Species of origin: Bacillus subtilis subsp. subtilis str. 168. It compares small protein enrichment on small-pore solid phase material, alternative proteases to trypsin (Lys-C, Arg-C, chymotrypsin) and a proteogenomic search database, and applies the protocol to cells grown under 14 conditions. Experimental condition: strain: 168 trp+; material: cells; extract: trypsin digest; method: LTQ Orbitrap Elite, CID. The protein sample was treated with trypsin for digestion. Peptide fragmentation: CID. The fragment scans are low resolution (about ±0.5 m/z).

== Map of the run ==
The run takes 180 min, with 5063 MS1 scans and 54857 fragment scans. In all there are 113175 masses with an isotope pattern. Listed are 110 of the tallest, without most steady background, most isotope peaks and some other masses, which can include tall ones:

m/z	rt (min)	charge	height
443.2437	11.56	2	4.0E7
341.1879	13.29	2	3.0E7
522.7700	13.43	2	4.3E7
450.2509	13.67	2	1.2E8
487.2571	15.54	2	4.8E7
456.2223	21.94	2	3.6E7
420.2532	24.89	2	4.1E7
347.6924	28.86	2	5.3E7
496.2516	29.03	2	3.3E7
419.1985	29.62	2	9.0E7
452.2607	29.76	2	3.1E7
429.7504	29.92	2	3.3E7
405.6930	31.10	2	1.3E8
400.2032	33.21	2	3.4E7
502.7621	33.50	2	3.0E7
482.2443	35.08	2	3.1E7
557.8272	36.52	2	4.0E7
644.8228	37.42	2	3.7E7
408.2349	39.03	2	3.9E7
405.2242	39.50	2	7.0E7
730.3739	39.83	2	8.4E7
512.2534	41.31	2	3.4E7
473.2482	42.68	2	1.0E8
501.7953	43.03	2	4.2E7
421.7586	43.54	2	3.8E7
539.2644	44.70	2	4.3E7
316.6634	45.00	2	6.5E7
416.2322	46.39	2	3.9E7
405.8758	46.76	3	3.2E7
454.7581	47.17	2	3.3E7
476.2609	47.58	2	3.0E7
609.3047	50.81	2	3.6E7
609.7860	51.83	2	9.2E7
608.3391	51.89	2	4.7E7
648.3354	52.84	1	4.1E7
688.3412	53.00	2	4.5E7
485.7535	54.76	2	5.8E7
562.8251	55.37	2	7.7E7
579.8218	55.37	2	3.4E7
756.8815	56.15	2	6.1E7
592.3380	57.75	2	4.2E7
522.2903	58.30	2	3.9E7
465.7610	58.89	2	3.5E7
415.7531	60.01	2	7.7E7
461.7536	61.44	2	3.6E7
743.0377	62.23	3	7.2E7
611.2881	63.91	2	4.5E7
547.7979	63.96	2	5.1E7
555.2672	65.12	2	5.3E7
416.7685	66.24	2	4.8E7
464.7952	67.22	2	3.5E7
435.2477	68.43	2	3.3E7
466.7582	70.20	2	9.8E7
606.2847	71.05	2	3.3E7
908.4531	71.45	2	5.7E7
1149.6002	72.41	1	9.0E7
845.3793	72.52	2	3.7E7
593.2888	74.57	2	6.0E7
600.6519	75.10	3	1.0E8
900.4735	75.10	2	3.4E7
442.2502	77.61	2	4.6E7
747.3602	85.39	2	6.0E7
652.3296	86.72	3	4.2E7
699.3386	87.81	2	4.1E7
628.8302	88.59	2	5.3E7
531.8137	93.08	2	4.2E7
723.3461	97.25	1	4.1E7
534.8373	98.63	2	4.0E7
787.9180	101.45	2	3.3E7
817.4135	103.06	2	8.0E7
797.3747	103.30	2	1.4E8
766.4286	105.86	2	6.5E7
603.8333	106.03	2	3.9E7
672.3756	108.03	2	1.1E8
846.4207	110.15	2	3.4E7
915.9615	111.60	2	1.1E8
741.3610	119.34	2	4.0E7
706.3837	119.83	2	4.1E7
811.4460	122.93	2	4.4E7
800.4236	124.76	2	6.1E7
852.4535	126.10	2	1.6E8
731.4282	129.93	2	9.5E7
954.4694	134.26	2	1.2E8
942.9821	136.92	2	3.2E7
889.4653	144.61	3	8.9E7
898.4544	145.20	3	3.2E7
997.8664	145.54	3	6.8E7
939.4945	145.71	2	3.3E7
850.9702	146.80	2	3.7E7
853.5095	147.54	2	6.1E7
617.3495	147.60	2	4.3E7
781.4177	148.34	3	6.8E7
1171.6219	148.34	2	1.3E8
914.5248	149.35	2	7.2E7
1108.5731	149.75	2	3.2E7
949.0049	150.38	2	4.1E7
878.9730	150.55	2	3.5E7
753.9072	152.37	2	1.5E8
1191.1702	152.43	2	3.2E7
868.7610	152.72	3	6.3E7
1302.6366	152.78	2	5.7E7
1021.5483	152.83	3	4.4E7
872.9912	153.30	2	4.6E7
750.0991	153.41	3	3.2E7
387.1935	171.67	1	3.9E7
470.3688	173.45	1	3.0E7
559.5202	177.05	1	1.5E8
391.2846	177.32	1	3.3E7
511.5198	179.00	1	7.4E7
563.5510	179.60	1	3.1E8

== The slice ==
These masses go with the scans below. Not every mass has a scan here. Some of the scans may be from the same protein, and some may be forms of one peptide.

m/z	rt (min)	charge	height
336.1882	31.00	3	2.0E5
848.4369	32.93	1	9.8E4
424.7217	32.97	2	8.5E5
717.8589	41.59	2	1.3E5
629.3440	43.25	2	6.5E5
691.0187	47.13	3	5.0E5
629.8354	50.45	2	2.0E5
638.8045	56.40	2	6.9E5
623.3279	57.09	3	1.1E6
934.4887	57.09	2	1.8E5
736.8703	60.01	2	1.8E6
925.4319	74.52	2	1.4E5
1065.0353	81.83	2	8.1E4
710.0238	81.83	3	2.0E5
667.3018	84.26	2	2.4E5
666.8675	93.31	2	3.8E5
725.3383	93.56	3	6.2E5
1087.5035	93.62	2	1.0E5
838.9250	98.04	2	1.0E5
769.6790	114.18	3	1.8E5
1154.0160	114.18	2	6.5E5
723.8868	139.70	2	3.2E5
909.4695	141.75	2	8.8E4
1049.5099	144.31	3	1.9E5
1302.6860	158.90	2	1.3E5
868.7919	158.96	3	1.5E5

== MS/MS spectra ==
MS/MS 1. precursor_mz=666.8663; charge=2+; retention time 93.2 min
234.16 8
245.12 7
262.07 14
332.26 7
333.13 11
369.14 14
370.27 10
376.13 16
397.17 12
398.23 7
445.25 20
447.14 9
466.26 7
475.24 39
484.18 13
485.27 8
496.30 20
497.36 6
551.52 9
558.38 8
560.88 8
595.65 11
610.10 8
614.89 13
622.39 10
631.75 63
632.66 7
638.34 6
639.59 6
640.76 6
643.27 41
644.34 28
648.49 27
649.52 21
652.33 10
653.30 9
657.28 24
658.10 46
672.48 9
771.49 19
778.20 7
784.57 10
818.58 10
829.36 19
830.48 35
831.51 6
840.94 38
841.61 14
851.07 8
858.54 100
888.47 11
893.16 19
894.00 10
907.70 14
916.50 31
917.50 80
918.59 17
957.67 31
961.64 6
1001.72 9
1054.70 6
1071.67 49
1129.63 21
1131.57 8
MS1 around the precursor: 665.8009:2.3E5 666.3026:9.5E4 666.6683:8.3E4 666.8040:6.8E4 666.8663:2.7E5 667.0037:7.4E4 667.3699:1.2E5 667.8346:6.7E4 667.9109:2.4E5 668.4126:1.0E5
Ions assigned: y3 +QGK = 332.26; y4 +L = 445.25; y5 +I = 558.38; y6 +N = 672.48; y7 +V = 771.49; y8 +S = 858.54; y9 +V = 957.67; y10 +N = 1071.67; y11^2 +F = 610.10; b2 +NF = 262.07; b3 +N = 376.13; b4 +V = 475.24; b8 = 888.47; b10 +LQ = 1129.63; y10-NH3 = 1054.70; b2-NH3 = 245.12; b6-H2O = 643.27; a2 = 234.16; parent-H2O^2 = 658.10
Assignment: NFNVSVNILQGK (99%)

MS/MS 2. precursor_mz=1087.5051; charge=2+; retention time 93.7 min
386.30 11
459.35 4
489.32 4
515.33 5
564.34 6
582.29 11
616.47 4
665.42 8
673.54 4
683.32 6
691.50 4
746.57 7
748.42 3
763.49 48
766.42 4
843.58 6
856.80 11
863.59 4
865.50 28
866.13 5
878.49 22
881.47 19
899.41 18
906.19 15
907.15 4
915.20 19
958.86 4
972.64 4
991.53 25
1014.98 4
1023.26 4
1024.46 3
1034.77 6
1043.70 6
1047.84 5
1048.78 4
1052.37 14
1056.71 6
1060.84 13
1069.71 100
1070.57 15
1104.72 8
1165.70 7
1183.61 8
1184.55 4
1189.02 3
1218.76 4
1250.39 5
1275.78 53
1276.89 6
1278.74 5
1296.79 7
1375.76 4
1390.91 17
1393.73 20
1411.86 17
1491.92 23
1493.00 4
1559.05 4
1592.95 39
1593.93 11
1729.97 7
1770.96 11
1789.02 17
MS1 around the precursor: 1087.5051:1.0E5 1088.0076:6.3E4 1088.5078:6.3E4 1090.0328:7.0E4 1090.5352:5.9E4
Ions assigned: y3 +PNR = 386.30; y4 +E = 515.33; y5 +T = 616.47; y6 +F = 763.49; y7 +D = 878.49; y8 +L = 991.53; y9 +I = 1104.72; y10 +N = 1218.76; y11 +G = 1275.78; y12 +D = 1390.91; y13 +T = 1491.92; y14 +T = 1592.95; y15 +H = 1729.97; y15^2 = 865.50; y16^2 +V = 915.20; y17^2 +D = 972.64; y18^2 +T = 1023.26; b5 = 582.29; b6 +T = 683.32; b8 +TD = 899.41; b11 +GNI = 1183.61; b12 +L = 1296.79; b13 +D = 1411.86; b14 +F = 1559.05; b16 +TE = 1789.02; y15-H2O^2 = 856.80; y16-H2O^2 = 906.19; b5-H2O = 564.34; b6-H2O = 665.42; b7-H2O = 766.42; b8-H2O = 881.47; b10-H2O = 1052.37; b11-H2O = 1165.70; b12-H2O = 1278.74; b13-H2O = 1393.73; b16-H2O = 1770.96; b11 isotope = 1184.55; y11 isotope = 1276.89; y13 isotope = 1493.00; y14 isotope = 1593.93
Assignment: ETDVHTTDGNILDFTEPNR (99%)

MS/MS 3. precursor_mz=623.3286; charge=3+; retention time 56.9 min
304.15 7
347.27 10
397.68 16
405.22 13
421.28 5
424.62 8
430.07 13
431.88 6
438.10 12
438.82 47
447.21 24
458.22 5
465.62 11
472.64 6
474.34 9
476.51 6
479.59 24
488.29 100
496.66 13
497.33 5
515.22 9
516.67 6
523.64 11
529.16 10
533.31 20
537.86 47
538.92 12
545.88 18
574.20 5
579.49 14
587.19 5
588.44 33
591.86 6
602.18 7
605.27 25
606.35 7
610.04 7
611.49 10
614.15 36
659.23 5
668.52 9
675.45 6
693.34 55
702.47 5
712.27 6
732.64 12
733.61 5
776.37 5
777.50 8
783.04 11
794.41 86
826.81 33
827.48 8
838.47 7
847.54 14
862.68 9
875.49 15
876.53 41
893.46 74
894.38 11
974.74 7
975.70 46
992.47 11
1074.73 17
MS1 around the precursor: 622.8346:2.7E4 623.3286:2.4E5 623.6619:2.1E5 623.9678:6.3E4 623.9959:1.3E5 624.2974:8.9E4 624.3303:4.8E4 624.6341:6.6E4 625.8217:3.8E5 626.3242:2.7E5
Ions assigned: y2 +ER = 304.15; y3 +T = 405.22; y4 +Q = 533.31; y5 +C[Carbamidomethyl] = 693.34; y5^2 = 347.27; y6 +T = 794.41; y6^2 = 397.68; y7 +V = 893.46; y8 +V = 992.47; y8^2 = 496.66; y12^2 = 702.47; y14^2 +HL = 827.48; b7 = 777.50; b8 +V = 876.53; b8^2 = 438.82; b9 +V = 975.70; b9^2 = 488.29; b10 +V = 1074.73; b10^2 = 537.86; b11^2 +T = 588.44; b12^2 +C[Carbamidomethyl] = 668.52; b13^2 +Q = 732.64; b14^2 +T = 783.04; b15^2 +E = 847.54; y6-H2O = 776.37; y7-H2O = 875.49; b11-H2O^2 = 579.49; b15-H2O^2 = 838.47; y7 isotope = 894.38
Assignment: ITHLPTNVVVTC[Carbamidomethyl]QTER (99%)

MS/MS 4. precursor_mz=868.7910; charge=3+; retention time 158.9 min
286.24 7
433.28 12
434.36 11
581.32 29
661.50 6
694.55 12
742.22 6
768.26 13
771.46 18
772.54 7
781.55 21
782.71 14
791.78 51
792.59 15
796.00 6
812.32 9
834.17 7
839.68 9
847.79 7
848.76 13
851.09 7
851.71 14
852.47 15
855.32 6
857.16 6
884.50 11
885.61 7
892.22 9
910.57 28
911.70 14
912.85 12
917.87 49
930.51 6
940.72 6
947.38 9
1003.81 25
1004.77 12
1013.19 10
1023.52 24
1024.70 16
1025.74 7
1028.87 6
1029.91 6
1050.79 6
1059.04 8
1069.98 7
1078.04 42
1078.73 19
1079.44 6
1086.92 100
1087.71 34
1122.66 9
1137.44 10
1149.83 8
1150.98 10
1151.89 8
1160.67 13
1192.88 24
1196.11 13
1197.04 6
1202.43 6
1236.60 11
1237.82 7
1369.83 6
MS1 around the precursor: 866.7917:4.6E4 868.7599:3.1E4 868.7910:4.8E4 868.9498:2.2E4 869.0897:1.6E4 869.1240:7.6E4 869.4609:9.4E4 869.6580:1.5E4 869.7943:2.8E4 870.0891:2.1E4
Ions assigned: y5 = 581.32; y6 +L = 694.55; y7 +S = 781.55; y8 +E = 910.57; y9 +L = 1023.52; y10 +V = 1122.66; y11 +N = 1236.60; y14^2 +QGI = 768.26; y17^2 +IGE = 917.87; y21^2 = 1086.92; b3 +DGL = 286.24; b4 +F = 433.28; b8 = 771.46; b9 +I = 884.50; b15^2 = 742.22; b16^2 +V = 791.78; b20-H2O^2 = 1003.81; b8 isotope = 772.54; b9 isotope = 885.61; y8 isotope = 911.70; y9 isotope = 1024.70
Assignment: DGLFPAGIIGEQGINVLESLFTEGK (99%)

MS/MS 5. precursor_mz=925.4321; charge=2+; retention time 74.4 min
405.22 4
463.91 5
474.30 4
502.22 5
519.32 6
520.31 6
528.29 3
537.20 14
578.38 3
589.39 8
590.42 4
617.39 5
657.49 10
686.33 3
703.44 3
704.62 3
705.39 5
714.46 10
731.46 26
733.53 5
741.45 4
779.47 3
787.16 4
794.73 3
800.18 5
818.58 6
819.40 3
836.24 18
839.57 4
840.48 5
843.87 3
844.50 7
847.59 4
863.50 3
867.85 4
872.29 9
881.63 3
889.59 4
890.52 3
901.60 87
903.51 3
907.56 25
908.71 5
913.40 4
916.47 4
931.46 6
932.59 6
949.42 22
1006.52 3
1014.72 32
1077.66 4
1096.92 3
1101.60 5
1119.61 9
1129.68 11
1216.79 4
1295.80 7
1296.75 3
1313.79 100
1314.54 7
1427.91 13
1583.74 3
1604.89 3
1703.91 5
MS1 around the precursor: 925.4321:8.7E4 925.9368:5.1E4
Ions assigned: y7 = 731.46; y8 +I = 844.50; y9 +G = 901.60; y10 +I = 1014.72; y11 +D = 1129.68; y12 +S = 1216.79; y13 +P = 1313.79; y13^2 = 657.49; y14 +N = 1427.91; y16^2 +SY = 839.57; b5 = 537.20; b8 +PSD = 836.24; b9 +I = 949.42; b10 +G = 1006.52; b11 +I = 1119.61; b16 = 1604.89; b17 +V = 1703.91; y13-H2O = 1295.80; b4-H2O = 405.22; b5-H2O = 519.32; b5-NH3 = 520.31; b7-H2O = 703.44; b9-H2O = 931.46; b11-H2O = 1101.60; y7-NH3 or y14^2 = 714.46; parent-H2O^2 = 916.47
Assignment: DGSYNPSDIGINNEGAVK (99%)

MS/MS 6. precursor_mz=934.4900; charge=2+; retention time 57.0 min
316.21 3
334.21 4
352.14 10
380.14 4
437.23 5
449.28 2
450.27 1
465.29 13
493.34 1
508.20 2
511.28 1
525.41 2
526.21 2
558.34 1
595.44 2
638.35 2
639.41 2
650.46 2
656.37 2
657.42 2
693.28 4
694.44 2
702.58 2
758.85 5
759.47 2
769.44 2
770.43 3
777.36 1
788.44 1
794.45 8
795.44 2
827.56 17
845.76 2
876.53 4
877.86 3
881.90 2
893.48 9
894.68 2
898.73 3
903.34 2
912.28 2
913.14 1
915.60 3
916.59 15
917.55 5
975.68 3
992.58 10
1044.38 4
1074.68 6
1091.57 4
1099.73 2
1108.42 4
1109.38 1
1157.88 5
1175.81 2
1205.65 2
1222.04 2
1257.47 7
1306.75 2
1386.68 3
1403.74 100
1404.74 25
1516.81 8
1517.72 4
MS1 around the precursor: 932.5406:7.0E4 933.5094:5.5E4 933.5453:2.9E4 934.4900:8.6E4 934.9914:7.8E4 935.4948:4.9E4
Same neutral mass as scan 3, at another charge and at about the same time. The peaks in common include that scan's b8, b9, b10, y5, y6, y7, y8 and y14^2.
Ions assigned: y5 = 693.28; y6 +T = 794.45; y7 +V = 893.48; y8 +V = 992.58; y9 +V = 1091.57; y10 +N = 1205.65; y11 +T = 1306.75; y12 +P = 1403.74; y13 +L = 1516.81; y13^2 = 758.85; y14^2 +H = 827.56; b3 +ITH = 352.14; b4 +L = 465.29; b8 = 876.53; b9 +V = 975.68; b10 +V = 1074.68; b11 +T = 1175.81; y12-NH3 = 1386.68; b3-H2O = 334.21; a4 = 437.23; y5 isotope = 694.44; y6 isotope = 795.44; y7 isotope = 894.68; y12 isotope = 1404.74; y13 isotope = 1517.72
Assignment: ITHLPTNVVVTC[Carbamidomethyl]QTER (99%)

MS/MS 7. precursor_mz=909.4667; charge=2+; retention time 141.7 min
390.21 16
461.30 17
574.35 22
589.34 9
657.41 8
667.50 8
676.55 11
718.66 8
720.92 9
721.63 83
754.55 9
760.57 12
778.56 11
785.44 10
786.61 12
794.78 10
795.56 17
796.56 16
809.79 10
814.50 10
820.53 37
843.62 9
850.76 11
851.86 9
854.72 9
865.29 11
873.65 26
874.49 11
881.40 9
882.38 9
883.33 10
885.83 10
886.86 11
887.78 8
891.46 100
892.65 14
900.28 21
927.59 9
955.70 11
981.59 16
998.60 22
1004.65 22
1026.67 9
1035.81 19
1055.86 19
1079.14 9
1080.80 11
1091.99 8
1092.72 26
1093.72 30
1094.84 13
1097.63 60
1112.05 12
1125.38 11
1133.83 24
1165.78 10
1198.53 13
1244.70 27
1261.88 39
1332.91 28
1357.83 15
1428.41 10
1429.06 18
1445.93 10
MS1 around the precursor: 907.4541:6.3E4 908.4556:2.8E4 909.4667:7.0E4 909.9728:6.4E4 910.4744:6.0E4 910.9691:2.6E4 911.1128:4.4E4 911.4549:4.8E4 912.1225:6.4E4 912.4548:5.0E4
Ions assigned: y3 +NEK = 390.21; y4 +A = 461.30; y5 +L = 574.35; y6 +F = 721.63; y7 +V = 820.53; y8 +A = 891.46; y9 +L = 1004.65; y10 +E = 1133.83; y11 +Q = 1261.88; y12 +A = 1332.91; y13 +L = 1445.93; b7 = 814.50; b8 +L = 927.59; b9 +A = 998.60; b10 +V = 1097.63; b11 +F = 1244.70; b12 +L = 1357.83; b9-NH3 = 981.59; a6 = 657.41; y8 isotope = 892.65
Assignment: NEELAQELAVFLANEK (99%)

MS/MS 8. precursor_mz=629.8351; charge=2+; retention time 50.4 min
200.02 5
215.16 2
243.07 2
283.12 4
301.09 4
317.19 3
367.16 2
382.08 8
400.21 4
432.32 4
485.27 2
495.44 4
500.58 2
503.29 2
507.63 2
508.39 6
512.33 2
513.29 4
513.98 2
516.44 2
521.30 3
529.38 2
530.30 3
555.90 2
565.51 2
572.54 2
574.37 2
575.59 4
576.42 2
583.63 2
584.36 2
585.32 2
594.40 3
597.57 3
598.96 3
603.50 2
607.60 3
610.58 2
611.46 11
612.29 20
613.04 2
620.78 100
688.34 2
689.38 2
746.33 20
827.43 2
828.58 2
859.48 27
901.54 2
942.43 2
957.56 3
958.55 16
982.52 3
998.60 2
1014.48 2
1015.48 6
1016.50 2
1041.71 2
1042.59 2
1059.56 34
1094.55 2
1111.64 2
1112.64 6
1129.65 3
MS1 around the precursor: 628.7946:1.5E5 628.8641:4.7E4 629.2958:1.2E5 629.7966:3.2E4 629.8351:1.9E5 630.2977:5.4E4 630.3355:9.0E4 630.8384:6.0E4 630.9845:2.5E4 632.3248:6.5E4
Ions assigned: y3 +GLK = 317.19; y4 +N[Deamidated] = 432.32; y5 +A = 503.29; y7 +NE = 746.33; y8 +I = 859.48; y9 +V = 958.55; y10 +T = 1059.56; y10^2 = 530.30; y11^2 +Q = 594.40; b2 +AQ = 200.02; b3 +T = 301.09; b4 +V = 400.21; b5 +I = 513.29; b8 +NEA = 827.43; b9 +N[Deamidated] = 942.43; b11 +GL = 1112.64; b3-H2O = 283.12; b10-NH3 = 982.52; b11-H2O = 1094.55; parent-H2O^2 = 620.78; b8 isotope = 828.58
Assignment: AQTVINEAN[Deamidated]GLK (98%)

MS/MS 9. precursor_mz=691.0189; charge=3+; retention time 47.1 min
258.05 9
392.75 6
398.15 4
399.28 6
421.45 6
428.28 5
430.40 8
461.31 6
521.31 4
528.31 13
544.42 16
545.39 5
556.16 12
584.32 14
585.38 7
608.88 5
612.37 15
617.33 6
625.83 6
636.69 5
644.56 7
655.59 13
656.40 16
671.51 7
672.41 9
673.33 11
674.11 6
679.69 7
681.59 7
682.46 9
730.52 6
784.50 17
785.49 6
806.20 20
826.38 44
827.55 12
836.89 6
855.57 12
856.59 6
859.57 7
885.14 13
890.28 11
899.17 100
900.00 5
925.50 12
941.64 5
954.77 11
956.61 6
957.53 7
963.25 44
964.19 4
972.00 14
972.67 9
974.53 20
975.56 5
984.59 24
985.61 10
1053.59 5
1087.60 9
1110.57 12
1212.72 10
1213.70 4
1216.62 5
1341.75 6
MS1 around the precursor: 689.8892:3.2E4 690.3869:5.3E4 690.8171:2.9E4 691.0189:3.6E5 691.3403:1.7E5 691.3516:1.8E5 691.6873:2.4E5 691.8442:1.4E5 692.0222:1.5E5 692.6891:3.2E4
Ions assigned: y4 = 461.31; y5 +R = 617.33; y6 +I = 730.52; y7 +E = 859.57; y8 +D = 974.53; y9 +L = 1087.60; y9^2 = 544.42; y10 +E = 1216.62; y10^2 = 608.88; y11^2 +A = 644.56; b3 +RIE = 399.28; b4 +E = 528.31; b5 +Q = 656.40; b6 +Q = 784.50; b6^2 = 392.75; b7 +A = 855.57; b7^2 = 428.28; b8 +E = 984.59; b10 +LD = 1212.72; b11 +E = 1341.75; b11^2 = 671.51; b13^2 +IR = 806.20; b15^2 +GE = 899.17; b16^2 +Q = 963.25; b15-H2O^2 = 890.28; b6 isotope = 785.49; b7 isotope = 856.59; y8 isotope = 975.56; b8 isotope = 985.61; b10 isotope = 1213.70
Assignment: RIEEQQAELDEIRGEQK (99%)

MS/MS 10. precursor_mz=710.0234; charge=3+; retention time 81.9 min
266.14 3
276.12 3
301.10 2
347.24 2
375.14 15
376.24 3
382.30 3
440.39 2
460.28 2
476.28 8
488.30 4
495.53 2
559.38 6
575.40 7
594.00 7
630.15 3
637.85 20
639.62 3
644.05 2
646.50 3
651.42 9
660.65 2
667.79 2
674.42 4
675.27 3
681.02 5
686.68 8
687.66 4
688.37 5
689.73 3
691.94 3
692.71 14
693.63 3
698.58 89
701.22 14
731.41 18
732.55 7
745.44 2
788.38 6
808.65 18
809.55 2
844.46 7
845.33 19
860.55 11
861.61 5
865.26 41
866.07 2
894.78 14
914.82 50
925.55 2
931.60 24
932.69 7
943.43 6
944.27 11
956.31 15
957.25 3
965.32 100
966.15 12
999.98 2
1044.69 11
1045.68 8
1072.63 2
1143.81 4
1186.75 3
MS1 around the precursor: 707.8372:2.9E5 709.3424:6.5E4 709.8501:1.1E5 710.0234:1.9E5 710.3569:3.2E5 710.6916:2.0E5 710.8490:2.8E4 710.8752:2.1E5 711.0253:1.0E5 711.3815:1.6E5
Against scan 8, the neutral mass is about 869.39 Da heavier. Recurring here: that scan's b3. Moved by the same mass, divided by the ion's charge: scan 8's y3 to 1186.75 (y10 here), y10^2 to 965.32 (y17^2 here).
Ions assigned: y10 = 1186.75; y10^2 = 594.00; y11^2 +N[Deamidated] = 651.42; y14^2 +NEA = 808.65; y15^2 +I = 865.26; y16^2 +V = 914.82; y17^2 +T = 965.32; b3 +AQT = 301.10; y17-H2O^3 = 637.85; b4-H2O = 382.30; y18^3 or y12^2 = 686.68; y17-H2O^2 or y17-NH3^2 = 956.31
Assignment: AQTVINEAN[Deamidated]GLKDYVNSYK (90%)

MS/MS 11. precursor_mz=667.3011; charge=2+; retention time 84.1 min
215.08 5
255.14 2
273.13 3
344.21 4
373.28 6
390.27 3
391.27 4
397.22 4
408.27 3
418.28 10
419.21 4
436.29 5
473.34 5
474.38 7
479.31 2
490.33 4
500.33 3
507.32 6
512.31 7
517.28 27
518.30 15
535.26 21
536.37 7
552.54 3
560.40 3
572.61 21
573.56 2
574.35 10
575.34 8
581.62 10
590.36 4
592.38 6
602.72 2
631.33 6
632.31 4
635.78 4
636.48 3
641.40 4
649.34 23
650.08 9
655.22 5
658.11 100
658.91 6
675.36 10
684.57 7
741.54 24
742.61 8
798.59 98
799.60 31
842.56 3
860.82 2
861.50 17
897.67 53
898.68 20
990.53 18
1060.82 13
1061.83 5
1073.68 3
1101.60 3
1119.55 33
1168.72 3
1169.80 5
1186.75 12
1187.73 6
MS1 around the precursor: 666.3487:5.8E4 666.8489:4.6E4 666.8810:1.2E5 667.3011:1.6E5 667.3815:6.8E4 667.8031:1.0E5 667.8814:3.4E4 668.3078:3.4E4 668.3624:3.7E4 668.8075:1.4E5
Ions assigned: y3 +YSK = 397.22; y4 +D = 512.31; y5 +Y = 675.36; y6 +W = 861.50; y7 +E = 990.53; y8 +E = 1119.55; y8^2 = 560.40; b2 +TL = 215.08; b3 +E = 344.21; b4 +E = 473.34; y8-H2O = 1101.60; b5-H2O = 641.40; a5 = 631.33; parent-H2O^2 = 658.11
Assignment: TLEEWYDYSK (99%)

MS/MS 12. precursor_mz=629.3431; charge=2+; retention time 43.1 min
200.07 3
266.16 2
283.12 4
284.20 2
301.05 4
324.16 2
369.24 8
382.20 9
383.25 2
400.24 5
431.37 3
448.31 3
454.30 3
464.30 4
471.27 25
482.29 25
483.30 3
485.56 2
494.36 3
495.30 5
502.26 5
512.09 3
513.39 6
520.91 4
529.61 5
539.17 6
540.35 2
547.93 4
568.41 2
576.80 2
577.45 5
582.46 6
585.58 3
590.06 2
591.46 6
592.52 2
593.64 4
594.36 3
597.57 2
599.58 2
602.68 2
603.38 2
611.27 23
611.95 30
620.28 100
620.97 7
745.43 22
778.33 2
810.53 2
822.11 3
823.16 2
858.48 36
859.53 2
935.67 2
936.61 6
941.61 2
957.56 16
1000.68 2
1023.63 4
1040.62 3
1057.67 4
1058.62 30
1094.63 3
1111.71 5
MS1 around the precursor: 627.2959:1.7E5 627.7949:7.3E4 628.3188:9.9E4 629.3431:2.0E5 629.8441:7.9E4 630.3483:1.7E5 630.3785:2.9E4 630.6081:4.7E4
Against scan 8, this peptide measures about 0.98 Da lighter. The peaks in common include scan 8's b2, b4 and b5.
Ions assigned: y4 = 431.37; y5 +A = 502.26; y7 +NE = 745.43; y8 +I = 858.48; y9 +V = 957.56; y10 +T = 1058.62; b2 +AQ = 200.07; b4 +TV = 400.24; b5 +I = 513.39; b9 = 941.61; b11 +GL = 1111.71; y10-H2O = 1040.62; b3-H2O = 283.12; b4-H2O = 382.20; b5-H2O = 495.30; b11-NH3 = 1094.63; parent-H2O^2 = 620.28; y8 isotope = 859.53
Assignment: AQTVINEANGLK (99%)

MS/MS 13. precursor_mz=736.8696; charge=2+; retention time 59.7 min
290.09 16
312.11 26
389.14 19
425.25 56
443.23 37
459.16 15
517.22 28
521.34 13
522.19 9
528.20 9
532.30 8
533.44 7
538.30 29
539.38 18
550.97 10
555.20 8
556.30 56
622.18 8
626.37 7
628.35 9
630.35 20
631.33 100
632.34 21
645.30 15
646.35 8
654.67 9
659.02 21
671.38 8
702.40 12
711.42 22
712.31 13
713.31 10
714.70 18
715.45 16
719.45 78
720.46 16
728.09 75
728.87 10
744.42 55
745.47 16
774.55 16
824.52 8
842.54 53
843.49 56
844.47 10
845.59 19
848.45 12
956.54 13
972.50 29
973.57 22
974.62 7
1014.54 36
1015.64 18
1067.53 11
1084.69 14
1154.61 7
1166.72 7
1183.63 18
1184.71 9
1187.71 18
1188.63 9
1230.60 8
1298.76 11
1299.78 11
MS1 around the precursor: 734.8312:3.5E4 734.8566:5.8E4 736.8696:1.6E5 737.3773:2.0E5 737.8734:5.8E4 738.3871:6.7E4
Ions assigned: y4 = 532.30; y5 +L = 645.30; y6 +E = 774.55; y7 +A = 845.59; y10 +EQQ = 1230.60; b5 = 628.35; b11 = 1298.76; y8-NH3 = 956.54; a6 or y11-H2O^2 = 671.38; parent-H2O^2 = 728.09; y5 isotope = 646.35; b11 isotope = 1299.78
Assignment: IEEQQAELDEIR (90%)

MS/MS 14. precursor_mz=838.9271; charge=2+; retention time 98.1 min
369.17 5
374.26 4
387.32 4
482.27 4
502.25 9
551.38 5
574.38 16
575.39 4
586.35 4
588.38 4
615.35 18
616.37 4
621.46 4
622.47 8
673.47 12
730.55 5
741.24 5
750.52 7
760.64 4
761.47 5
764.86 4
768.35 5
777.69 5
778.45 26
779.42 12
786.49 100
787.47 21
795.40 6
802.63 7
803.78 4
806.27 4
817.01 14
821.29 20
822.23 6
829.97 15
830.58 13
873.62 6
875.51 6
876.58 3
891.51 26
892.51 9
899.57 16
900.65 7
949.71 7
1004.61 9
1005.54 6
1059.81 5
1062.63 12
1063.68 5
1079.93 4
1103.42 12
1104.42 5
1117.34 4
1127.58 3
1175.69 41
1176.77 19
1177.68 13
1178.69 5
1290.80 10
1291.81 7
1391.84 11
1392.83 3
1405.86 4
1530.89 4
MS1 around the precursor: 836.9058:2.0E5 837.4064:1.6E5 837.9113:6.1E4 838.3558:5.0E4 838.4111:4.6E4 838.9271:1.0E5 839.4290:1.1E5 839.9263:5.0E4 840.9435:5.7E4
Ions assigned: y8 = 786.49; y9 +L = 899.57; y10 +Y = 1062.63; y11 +D = 1177.68; y12 +L = 1290.80; y13 +T = 1391.84; b3 +[Carbamidomethyl]-VET = 387.32; b5 +LD = 615.35; b6 +Y = 778.45; b7 +L = 891.51; b14 = 1530.89; b3-H2O = 369.17; b4-H2O = 482.27; b7-H2O = 873.62; a6 = 750.52; parent-H2O^2 = 829.97; b5 isotope = 616.37; b6 isotope = 779.42; y8 isotope = 787.47; b7 isotope = 892.51; y9 isotope = 900.65; y10 isotope = 1063.68; y11 isotope = 1178.69; y12 isotope = 1291.81; y13 isotope = 1392.83
Assignment: [Carbamidomethyl]-VETLDYLPGDEAGIK (35%)

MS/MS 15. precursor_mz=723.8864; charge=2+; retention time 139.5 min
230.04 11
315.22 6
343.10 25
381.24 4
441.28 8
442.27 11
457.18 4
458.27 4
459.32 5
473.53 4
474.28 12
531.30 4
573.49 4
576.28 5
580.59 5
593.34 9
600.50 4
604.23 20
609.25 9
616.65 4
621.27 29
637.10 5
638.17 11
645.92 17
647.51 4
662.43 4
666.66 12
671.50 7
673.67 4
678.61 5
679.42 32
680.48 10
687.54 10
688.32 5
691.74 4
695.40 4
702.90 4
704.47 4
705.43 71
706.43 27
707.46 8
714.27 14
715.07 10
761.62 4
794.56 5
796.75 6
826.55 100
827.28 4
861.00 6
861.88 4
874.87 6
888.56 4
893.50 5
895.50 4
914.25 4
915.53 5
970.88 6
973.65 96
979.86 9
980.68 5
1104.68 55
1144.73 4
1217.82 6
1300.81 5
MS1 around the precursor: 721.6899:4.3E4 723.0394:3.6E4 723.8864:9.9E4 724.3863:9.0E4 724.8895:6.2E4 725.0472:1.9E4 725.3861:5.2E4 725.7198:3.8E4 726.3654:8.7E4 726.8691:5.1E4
Ions assigned: y8 = 826.55; y9 +F = 973.65; y10 +M = 1104.68; y11 +I = 1217.82; y11^2 = 609.25; y12^2 +N = 666.66; b2 +DN = 230.04; b3 +I = 343.10; b4 +M = 474.28; b5 +F = 621.27; b10 = 1144.73; b12 +GV = 1300.81; b4-NH3 = 457.18; b5-NH3 = 604.23; a3 = 315.22; a5 = 593.34
Assignment: DNIMFPLEIAGVK (99%)

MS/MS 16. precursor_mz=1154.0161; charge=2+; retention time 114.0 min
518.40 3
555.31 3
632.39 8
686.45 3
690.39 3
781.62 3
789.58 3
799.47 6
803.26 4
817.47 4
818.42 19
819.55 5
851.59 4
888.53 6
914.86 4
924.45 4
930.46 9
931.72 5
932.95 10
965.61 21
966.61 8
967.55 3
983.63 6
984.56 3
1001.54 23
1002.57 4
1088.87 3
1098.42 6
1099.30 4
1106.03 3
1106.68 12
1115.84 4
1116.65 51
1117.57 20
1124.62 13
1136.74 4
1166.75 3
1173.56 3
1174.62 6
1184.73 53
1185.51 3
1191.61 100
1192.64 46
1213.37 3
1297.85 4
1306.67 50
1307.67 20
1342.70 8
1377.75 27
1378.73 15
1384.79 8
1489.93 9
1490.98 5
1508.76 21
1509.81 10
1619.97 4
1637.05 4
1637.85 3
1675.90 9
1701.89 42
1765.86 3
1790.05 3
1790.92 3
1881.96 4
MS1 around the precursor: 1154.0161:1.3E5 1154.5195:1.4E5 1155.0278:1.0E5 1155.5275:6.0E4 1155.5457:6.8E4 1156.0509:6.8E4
Ions assigned: y4 = 518.40; y5 +N = 632.39; y6 +W = 818.42; y7 +F = 965.61; y9 +PE = 1191.61; y10 +D = 1306.67; y11 +A = 1377.75; y12 +M = 1508.76; y14 +EQ = 1765.86; b7 = 799.47; b8 +M = 930.46; b9 +A = 1001.54; b10 +D = 1116.65; b12 +PE = 1342.70; b13 +F = 1489.93; b14 +W = 1675.90; y9-H2O = 1173.56; y9-NH3 = 1174.62; b7-H2O = 781.62; b9-H2O = 983.63; y6 isotope = 819.55; y7 isotope = 966.61; b9 isotope = 1002.57; b10 isotope = 1117.57; y9 isotope = 1192.64; y10 isotope = 1307.67; y11 isotope = 1378.73; b13 isotope = 1490.98; y12 isotope = 1509.81
Assignment: IAELDEQMADPEFWNDQQK (99%)

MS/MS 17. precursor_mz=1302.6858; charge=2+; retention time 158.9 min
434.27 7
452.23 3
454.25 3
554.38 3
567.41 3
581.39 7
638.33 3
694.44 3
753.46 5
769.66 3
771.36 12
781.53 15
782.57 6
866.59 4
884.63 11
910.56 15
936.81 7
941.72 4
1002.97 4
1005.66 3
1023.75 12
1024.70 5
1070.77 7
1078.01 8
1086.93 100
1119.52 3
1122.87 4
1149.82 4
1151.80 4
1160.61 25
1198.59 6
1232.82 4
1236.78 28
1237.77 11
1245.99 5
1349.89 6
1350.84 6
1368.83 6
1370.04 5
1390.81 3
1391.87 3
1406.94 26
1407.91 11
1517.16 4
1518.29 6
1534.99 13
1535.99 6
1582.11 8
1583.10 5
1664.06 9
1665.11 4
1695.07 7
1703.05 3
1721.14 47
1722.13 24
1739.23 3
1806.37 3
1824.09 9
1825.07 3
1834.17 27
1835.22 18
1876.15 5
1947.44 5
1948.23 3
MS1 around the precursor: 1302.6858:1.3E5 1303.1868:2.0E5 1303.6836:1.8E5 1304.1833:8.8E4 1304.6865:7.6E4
The same neutral mass as scan 4, at another charge and at about the same time. The peaks in common include that scan's y5, y6, y7, y8, y9, y10, y11 and y21^2.
Ions assigned: y4 = 434.27; y5 +F = 581.39; y6 +L = 694.44; y7 +S = 781.53; y8 +E = 910.56; y9 +L = 1023.75; y10 +V = 1122.87; y11 +N = 1236.78; y12 +I = 1349.89; y13 +G = 1406.94; y14 +Q = 1534.99; y15 +E = 1664.06; y16 +G = 1721.14; y17 +I = 1834.17; y19^2 +GI = 1002.97; y21^2 +PA = 1086.93; y22^2 +F = 1160.61; b8 = 771.36; b9 +I = 884.63; b10 +G = 941.72; b11 +E = 1070.77; b12 +Q = 1198.59; b14 +GI = 1368.83; b16 +NV = 1582.11; b17 +L = 1695.07; b18 +E = 1824.09; y9-H2O = 1005.66; y16-H2O = 1703.05; b8-H2O = 753.46; b9-H2O = 866.59; y7 isotope = 782.57; y9 isotope = 1024.70; y13 isotope = 1407.91; y14 isotope = 1535.99; b16 isotope = 1583.10; y15 isotope = 1665.11; y16 isotope = 1722.13; b18 isotope = 1825.07; y17 isotope = 1835.22
Assignment: DGLFPAGIIGEQGINVLESLFTEGK (99%)

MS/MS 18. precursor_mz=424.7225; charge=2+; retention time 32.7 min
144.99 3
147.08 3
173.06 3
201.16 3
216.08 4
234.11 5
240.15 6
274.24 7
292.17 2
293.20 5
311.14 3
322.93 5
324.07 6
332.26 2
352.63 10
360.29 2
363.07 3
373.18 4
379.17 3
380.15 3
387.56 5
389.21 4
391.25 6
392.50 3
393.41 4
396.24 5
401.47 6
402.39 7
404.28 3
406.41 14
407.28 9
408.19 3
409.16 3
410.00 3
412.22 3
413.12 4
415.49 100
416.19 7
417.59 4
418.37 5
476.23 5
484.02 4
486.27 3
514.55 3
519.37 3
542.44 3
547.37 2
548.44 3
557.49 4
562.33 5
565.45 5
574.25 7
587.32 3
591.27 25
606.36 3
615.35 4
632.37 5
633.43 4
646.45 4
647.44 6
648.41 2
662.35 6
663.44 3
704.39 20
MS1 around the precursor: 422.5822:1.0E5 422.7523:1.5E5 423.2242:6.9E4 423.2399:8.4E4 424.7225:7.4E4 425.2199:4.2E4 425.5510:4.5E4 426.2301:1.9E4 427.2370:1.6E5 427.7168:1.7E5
Ions assigned: y1 +K = 147.08; y2 +S = 234.11; y3 +E = 363.07; y4 +L = 476.23; y5 +D = 591.27; y6 +L = 704.39; y6^2 = 352.63; b2 +GS = 144.99; b4 +LD = 373.18; b5 +L = 486.27; b6 +E = 615.35; b3-H2O = 240.15; parent-H2O^2 = 415.49
Assignment: GSLDLESK (99%)

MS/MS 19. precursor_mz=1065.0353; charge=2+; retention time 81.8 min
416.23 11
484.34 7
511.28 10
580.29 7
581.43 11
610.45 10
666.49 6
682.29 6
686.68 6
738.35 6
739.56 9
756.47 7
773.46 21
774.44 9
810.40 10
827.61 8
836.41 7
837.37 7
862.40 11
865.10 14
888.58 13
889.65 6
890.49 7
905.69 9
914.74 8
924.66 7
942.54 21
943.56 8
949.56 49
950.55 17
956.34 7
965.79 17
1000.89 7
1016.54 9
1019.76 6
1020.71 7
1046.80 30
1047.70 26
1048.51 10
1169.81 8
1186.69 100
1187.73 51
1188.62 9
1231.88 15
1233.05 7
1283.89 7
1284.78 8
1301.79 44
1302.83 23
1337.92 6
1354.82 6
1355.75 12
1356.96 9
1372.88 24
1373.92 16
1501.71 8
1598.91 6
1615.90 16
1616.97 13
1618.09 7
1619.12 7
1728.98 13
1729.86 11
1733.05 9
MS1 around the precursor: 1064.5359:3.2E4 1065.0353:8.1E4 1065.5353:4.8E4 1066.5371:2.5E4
Ions assigned: y4 = 511.28; y6 +YV = 773.46; y7 +D = 888.58; y8 +K = 1016.54; y10 +GL = 1186.69; y11 +N[Deamidated] = 1301.79; y12 +A = 1372.88; y14 +NE = 1615.90; y15 +I = 1728.98; y15^2 = 865.10; y16^2 +V = 914.74; b8 = 827.61; b9 +N[Deamidated] = 942.54; y10-NH3 = 1169.81; y11-H2O = 1283.89; y11-NH3 = 1284.78; y12-H2O = 1354.82; y14-NH3 = 1598.91; y16-H2O^2 = 905.69; b7-NH3 = 739.56; b8-NH3 = 810.40; b9-H2O = 924.66; b13-H2O = 1337.92; y5 or b6-NH3 = 610.45; b13 or y12-NH3 = 1355.75; y6 isotope = 774.44; y7 isotope = 889.65; b9 isotope = 943.56; y10 isotope = 1187.73; y11 isotope = 1302.83; y12 isotope = 1373.92; y14 isotope = 1616.97; y15 isotope = 1729.86
Assignment: AQTVINEAN[Deamidated]GLKDYVNSYK via the M+1 peak (85%)

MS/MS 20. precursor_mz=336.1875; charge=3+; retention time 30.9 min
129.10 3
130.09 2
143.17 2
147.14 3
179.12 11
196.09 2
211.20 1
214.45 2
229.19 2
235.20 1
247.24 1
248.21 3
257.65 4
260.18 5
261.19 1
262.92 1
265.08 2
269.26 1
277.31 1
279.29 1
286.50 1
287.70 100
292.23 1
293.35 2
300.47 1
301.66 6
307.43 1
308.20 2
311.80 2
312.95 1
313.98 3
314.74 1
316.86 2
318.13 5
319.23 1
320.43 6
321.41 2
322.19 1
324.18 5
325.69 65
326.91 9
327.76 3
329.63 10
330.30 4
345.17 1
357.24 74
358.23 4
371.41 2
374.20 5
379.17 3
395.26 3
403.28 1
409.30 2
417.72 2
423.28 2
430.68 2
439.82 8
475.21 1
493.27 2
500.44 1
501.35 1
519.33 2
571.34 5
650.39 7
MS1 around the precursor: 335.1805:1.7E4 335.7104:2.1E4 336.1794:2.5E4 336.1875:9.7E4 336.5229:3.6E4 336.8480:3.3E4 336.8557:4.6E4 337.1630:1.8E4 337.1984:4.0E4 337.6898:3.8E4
Ions assigned: y1 +K = 147.14; y4 +KML = 519.33; y5 +M = 650.39; y5^2 = 325.69; b3 +ERA = 357.24; b3^2 = 179.12; b7^3 = 287.70; y1-H2O = 129.10; b3 isotope = 358.23
Assignment: ERAMKMLK (80%)

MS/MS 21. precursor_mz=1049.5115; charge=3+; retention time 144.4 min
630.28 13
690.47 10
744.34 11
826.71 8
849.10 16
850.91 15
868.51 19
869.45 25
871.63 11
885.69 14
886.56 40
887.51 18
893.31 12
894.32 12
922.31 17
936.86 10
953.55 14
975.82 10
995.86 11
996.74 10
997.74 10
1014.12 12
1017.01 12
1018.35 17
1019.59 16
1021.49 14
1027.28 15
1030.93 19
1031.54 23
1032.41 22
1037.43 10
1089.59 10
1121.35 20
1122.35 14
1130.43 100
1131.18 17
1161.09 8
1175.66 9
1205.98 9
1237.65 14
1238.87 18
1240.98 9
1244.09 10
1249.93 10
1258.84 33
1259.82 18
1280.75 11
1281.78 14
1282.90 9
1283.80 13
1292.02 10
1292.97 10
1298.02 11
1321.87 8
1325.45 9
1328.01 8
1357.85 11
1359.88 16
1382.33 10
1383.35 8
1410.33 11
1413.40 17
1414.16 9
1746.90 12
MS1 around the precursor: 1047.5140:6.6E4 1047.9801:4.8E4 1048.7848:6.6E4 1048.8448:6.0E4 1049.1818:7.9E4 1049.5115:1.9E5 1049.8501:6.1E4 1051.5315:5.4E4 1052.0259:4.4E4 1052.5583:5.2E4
Ions assigned: y10 = 975.82; y13 +PAD = 1258.84; y14 +T = 1359.88; y19^2 = 1017.01; y21^2 +PE = 1130.43; y23^2 +NI = 1244.09; b8 = 886.56; b12 = 1357.85; y9-NH3 = 871.63; b8-H2O = 868.51; b8-NH3 = 869.45; b8 isotope = 887.51; y13 isotope = 1259.82
Assignment: FSEPTPNIPEMNEIWTPADSALQTVATGK via the M+2 peak (80%); or FSEPTPNIPEMN[Deamidated]EIWTPADSALQTVATGK via the M+1 peak (5%)
Either deamidation, or the instrument picked a heavier isotope.

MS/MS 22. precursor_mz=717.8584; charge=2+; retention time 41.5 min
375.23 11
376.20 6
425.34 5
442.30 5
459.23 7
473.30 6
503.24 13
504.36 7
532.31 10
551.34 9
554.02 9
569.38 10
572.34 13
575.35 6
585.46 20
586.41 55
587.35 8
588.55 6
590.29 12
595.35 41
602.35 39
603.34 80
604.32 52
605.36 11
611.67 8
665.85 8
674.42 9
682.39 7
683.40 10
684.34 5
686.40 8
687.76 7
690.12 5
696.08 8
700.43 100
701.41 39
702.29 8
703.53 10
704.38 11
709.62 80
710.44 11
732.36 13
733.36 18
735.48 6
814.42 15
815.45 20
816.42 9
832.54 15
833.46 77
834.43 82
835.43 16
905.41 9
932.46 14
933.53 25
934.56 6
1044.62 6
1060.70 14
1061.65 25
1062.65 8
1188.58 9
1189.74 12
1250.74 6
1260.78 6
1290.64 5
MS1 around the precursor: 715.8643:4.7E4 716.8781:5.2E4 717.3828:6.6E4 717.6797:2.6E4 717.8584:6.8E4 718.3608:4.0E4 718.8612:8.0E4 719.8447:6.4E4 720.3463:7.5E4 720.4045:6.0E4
Ions assigned: y5 = 603.34; y6 +E = 732.36; y7 +T = 833.46; y8 +V = 932.46; y10 +QQ = 1188.58; b3 +FVQ = 375.23; b4 +Q = 503.24; b5 +V = 602.35; b6 +T = 703.53; b7 +E = 832.54; b6-NH3 = 686.40; b7-H2O = 814.42; b7-NH3 or y7-H2O = 815.45
Assignment: FVQQVTEPEETK (99%)

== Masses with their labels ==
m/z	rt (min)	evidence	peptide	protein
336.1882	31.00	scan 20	ERAMKMLK (uncertain)	prfB, if the peptide is right
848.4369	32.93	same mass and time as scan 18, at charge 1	GSLDLESK	prfB
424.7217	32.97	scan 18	GSLDLESK	prfB
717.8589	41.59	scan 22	FVQQVTEPEETK	metN
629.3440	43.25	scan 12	AQTVINEANGLK	prfB
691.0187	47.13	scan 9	RIEEQQAELDEIRGEQK	prfB
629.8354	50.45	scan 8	AQTVINEAN[Deamidated]GLK	prfB
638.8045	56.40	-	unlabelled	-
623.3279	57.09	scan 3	ITHLPTNVVVTC[Carbamidomethyl]QTER	prfB
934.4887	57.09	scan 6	ITHLPTNVVVTC[Carbamidomethyl]QTER	prfB
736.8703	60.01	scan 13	IEEQQAELDEIR	prfB
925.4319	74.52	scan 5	DGSYNPSDIGINNEGAVK	ganS
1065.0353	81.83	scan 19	AQTVINEAN[Deamidated]GLKDYVNSYK via the M+1 peak	prfB
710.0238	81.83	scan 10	AQTVINEAN[Deamidated]GLKDYVNSYK	prfB
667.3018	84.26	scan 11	TLEEWYDYSK	ganS
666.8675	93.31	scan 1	NFNVSVNILQGK	metN
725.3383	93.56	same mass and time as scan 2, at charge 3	ETDVHTTDGNILDFTEPNR	yjcH
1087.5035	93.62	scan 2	ETDVHTTDGNILDFTEPNR	yjcH
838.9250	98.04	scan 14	[Carbamidomethyl]-VETLDYLPGDEAGIK (only a guess)	prfB, if the peptide is right
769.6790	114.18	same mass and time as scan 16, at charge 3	IAELDEQMADPEFWNDQQK	prfB
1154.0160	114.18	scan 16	IAELDEQMADPEFWNDQQK	prfB
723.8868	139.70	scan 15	DNIMFPLEIAGVK	metN
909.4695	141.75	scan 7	NEELAQELAVFLANEK	ganS
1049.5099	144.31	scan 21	FSEPTPNIPEMNEIWTPADSALQTVATGK via the M+2 peak (uncertain)	ganS
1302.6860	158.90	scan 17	DGLFPAGIIGEQGINVLESLFTEGK	ganS
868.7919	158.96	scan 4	DGLFPAGIIGEQGINVLESLFTEGK	ganS

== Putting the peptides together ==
- Scans 1, 15 and 22: 3 peptides of Methionine import ATP-binding protein MetN (metN, O32169). These scans cover residues 101-113, 240-251 and 287-298 of its 341 residues.
- Scans 3, 6, 8, 9, 10, 12, 13, 16, 18 and 19: 7 peptides of Peptide chain release factor 2 (prfB, P28367). These scans cover residues 22-29, 33-70, 262-277 and 298-314 of its 366 residues. Scans 14 and 20 may belong here too.
- Scans 4, 5, 7, 11, 17 and 21: 5 peptides of Galactooligosaccharide-binding protein (ganS, O07009). These scans cover residues 164-173, 210-227, 238-262, 314-329 and 368-396 of its 421 residues.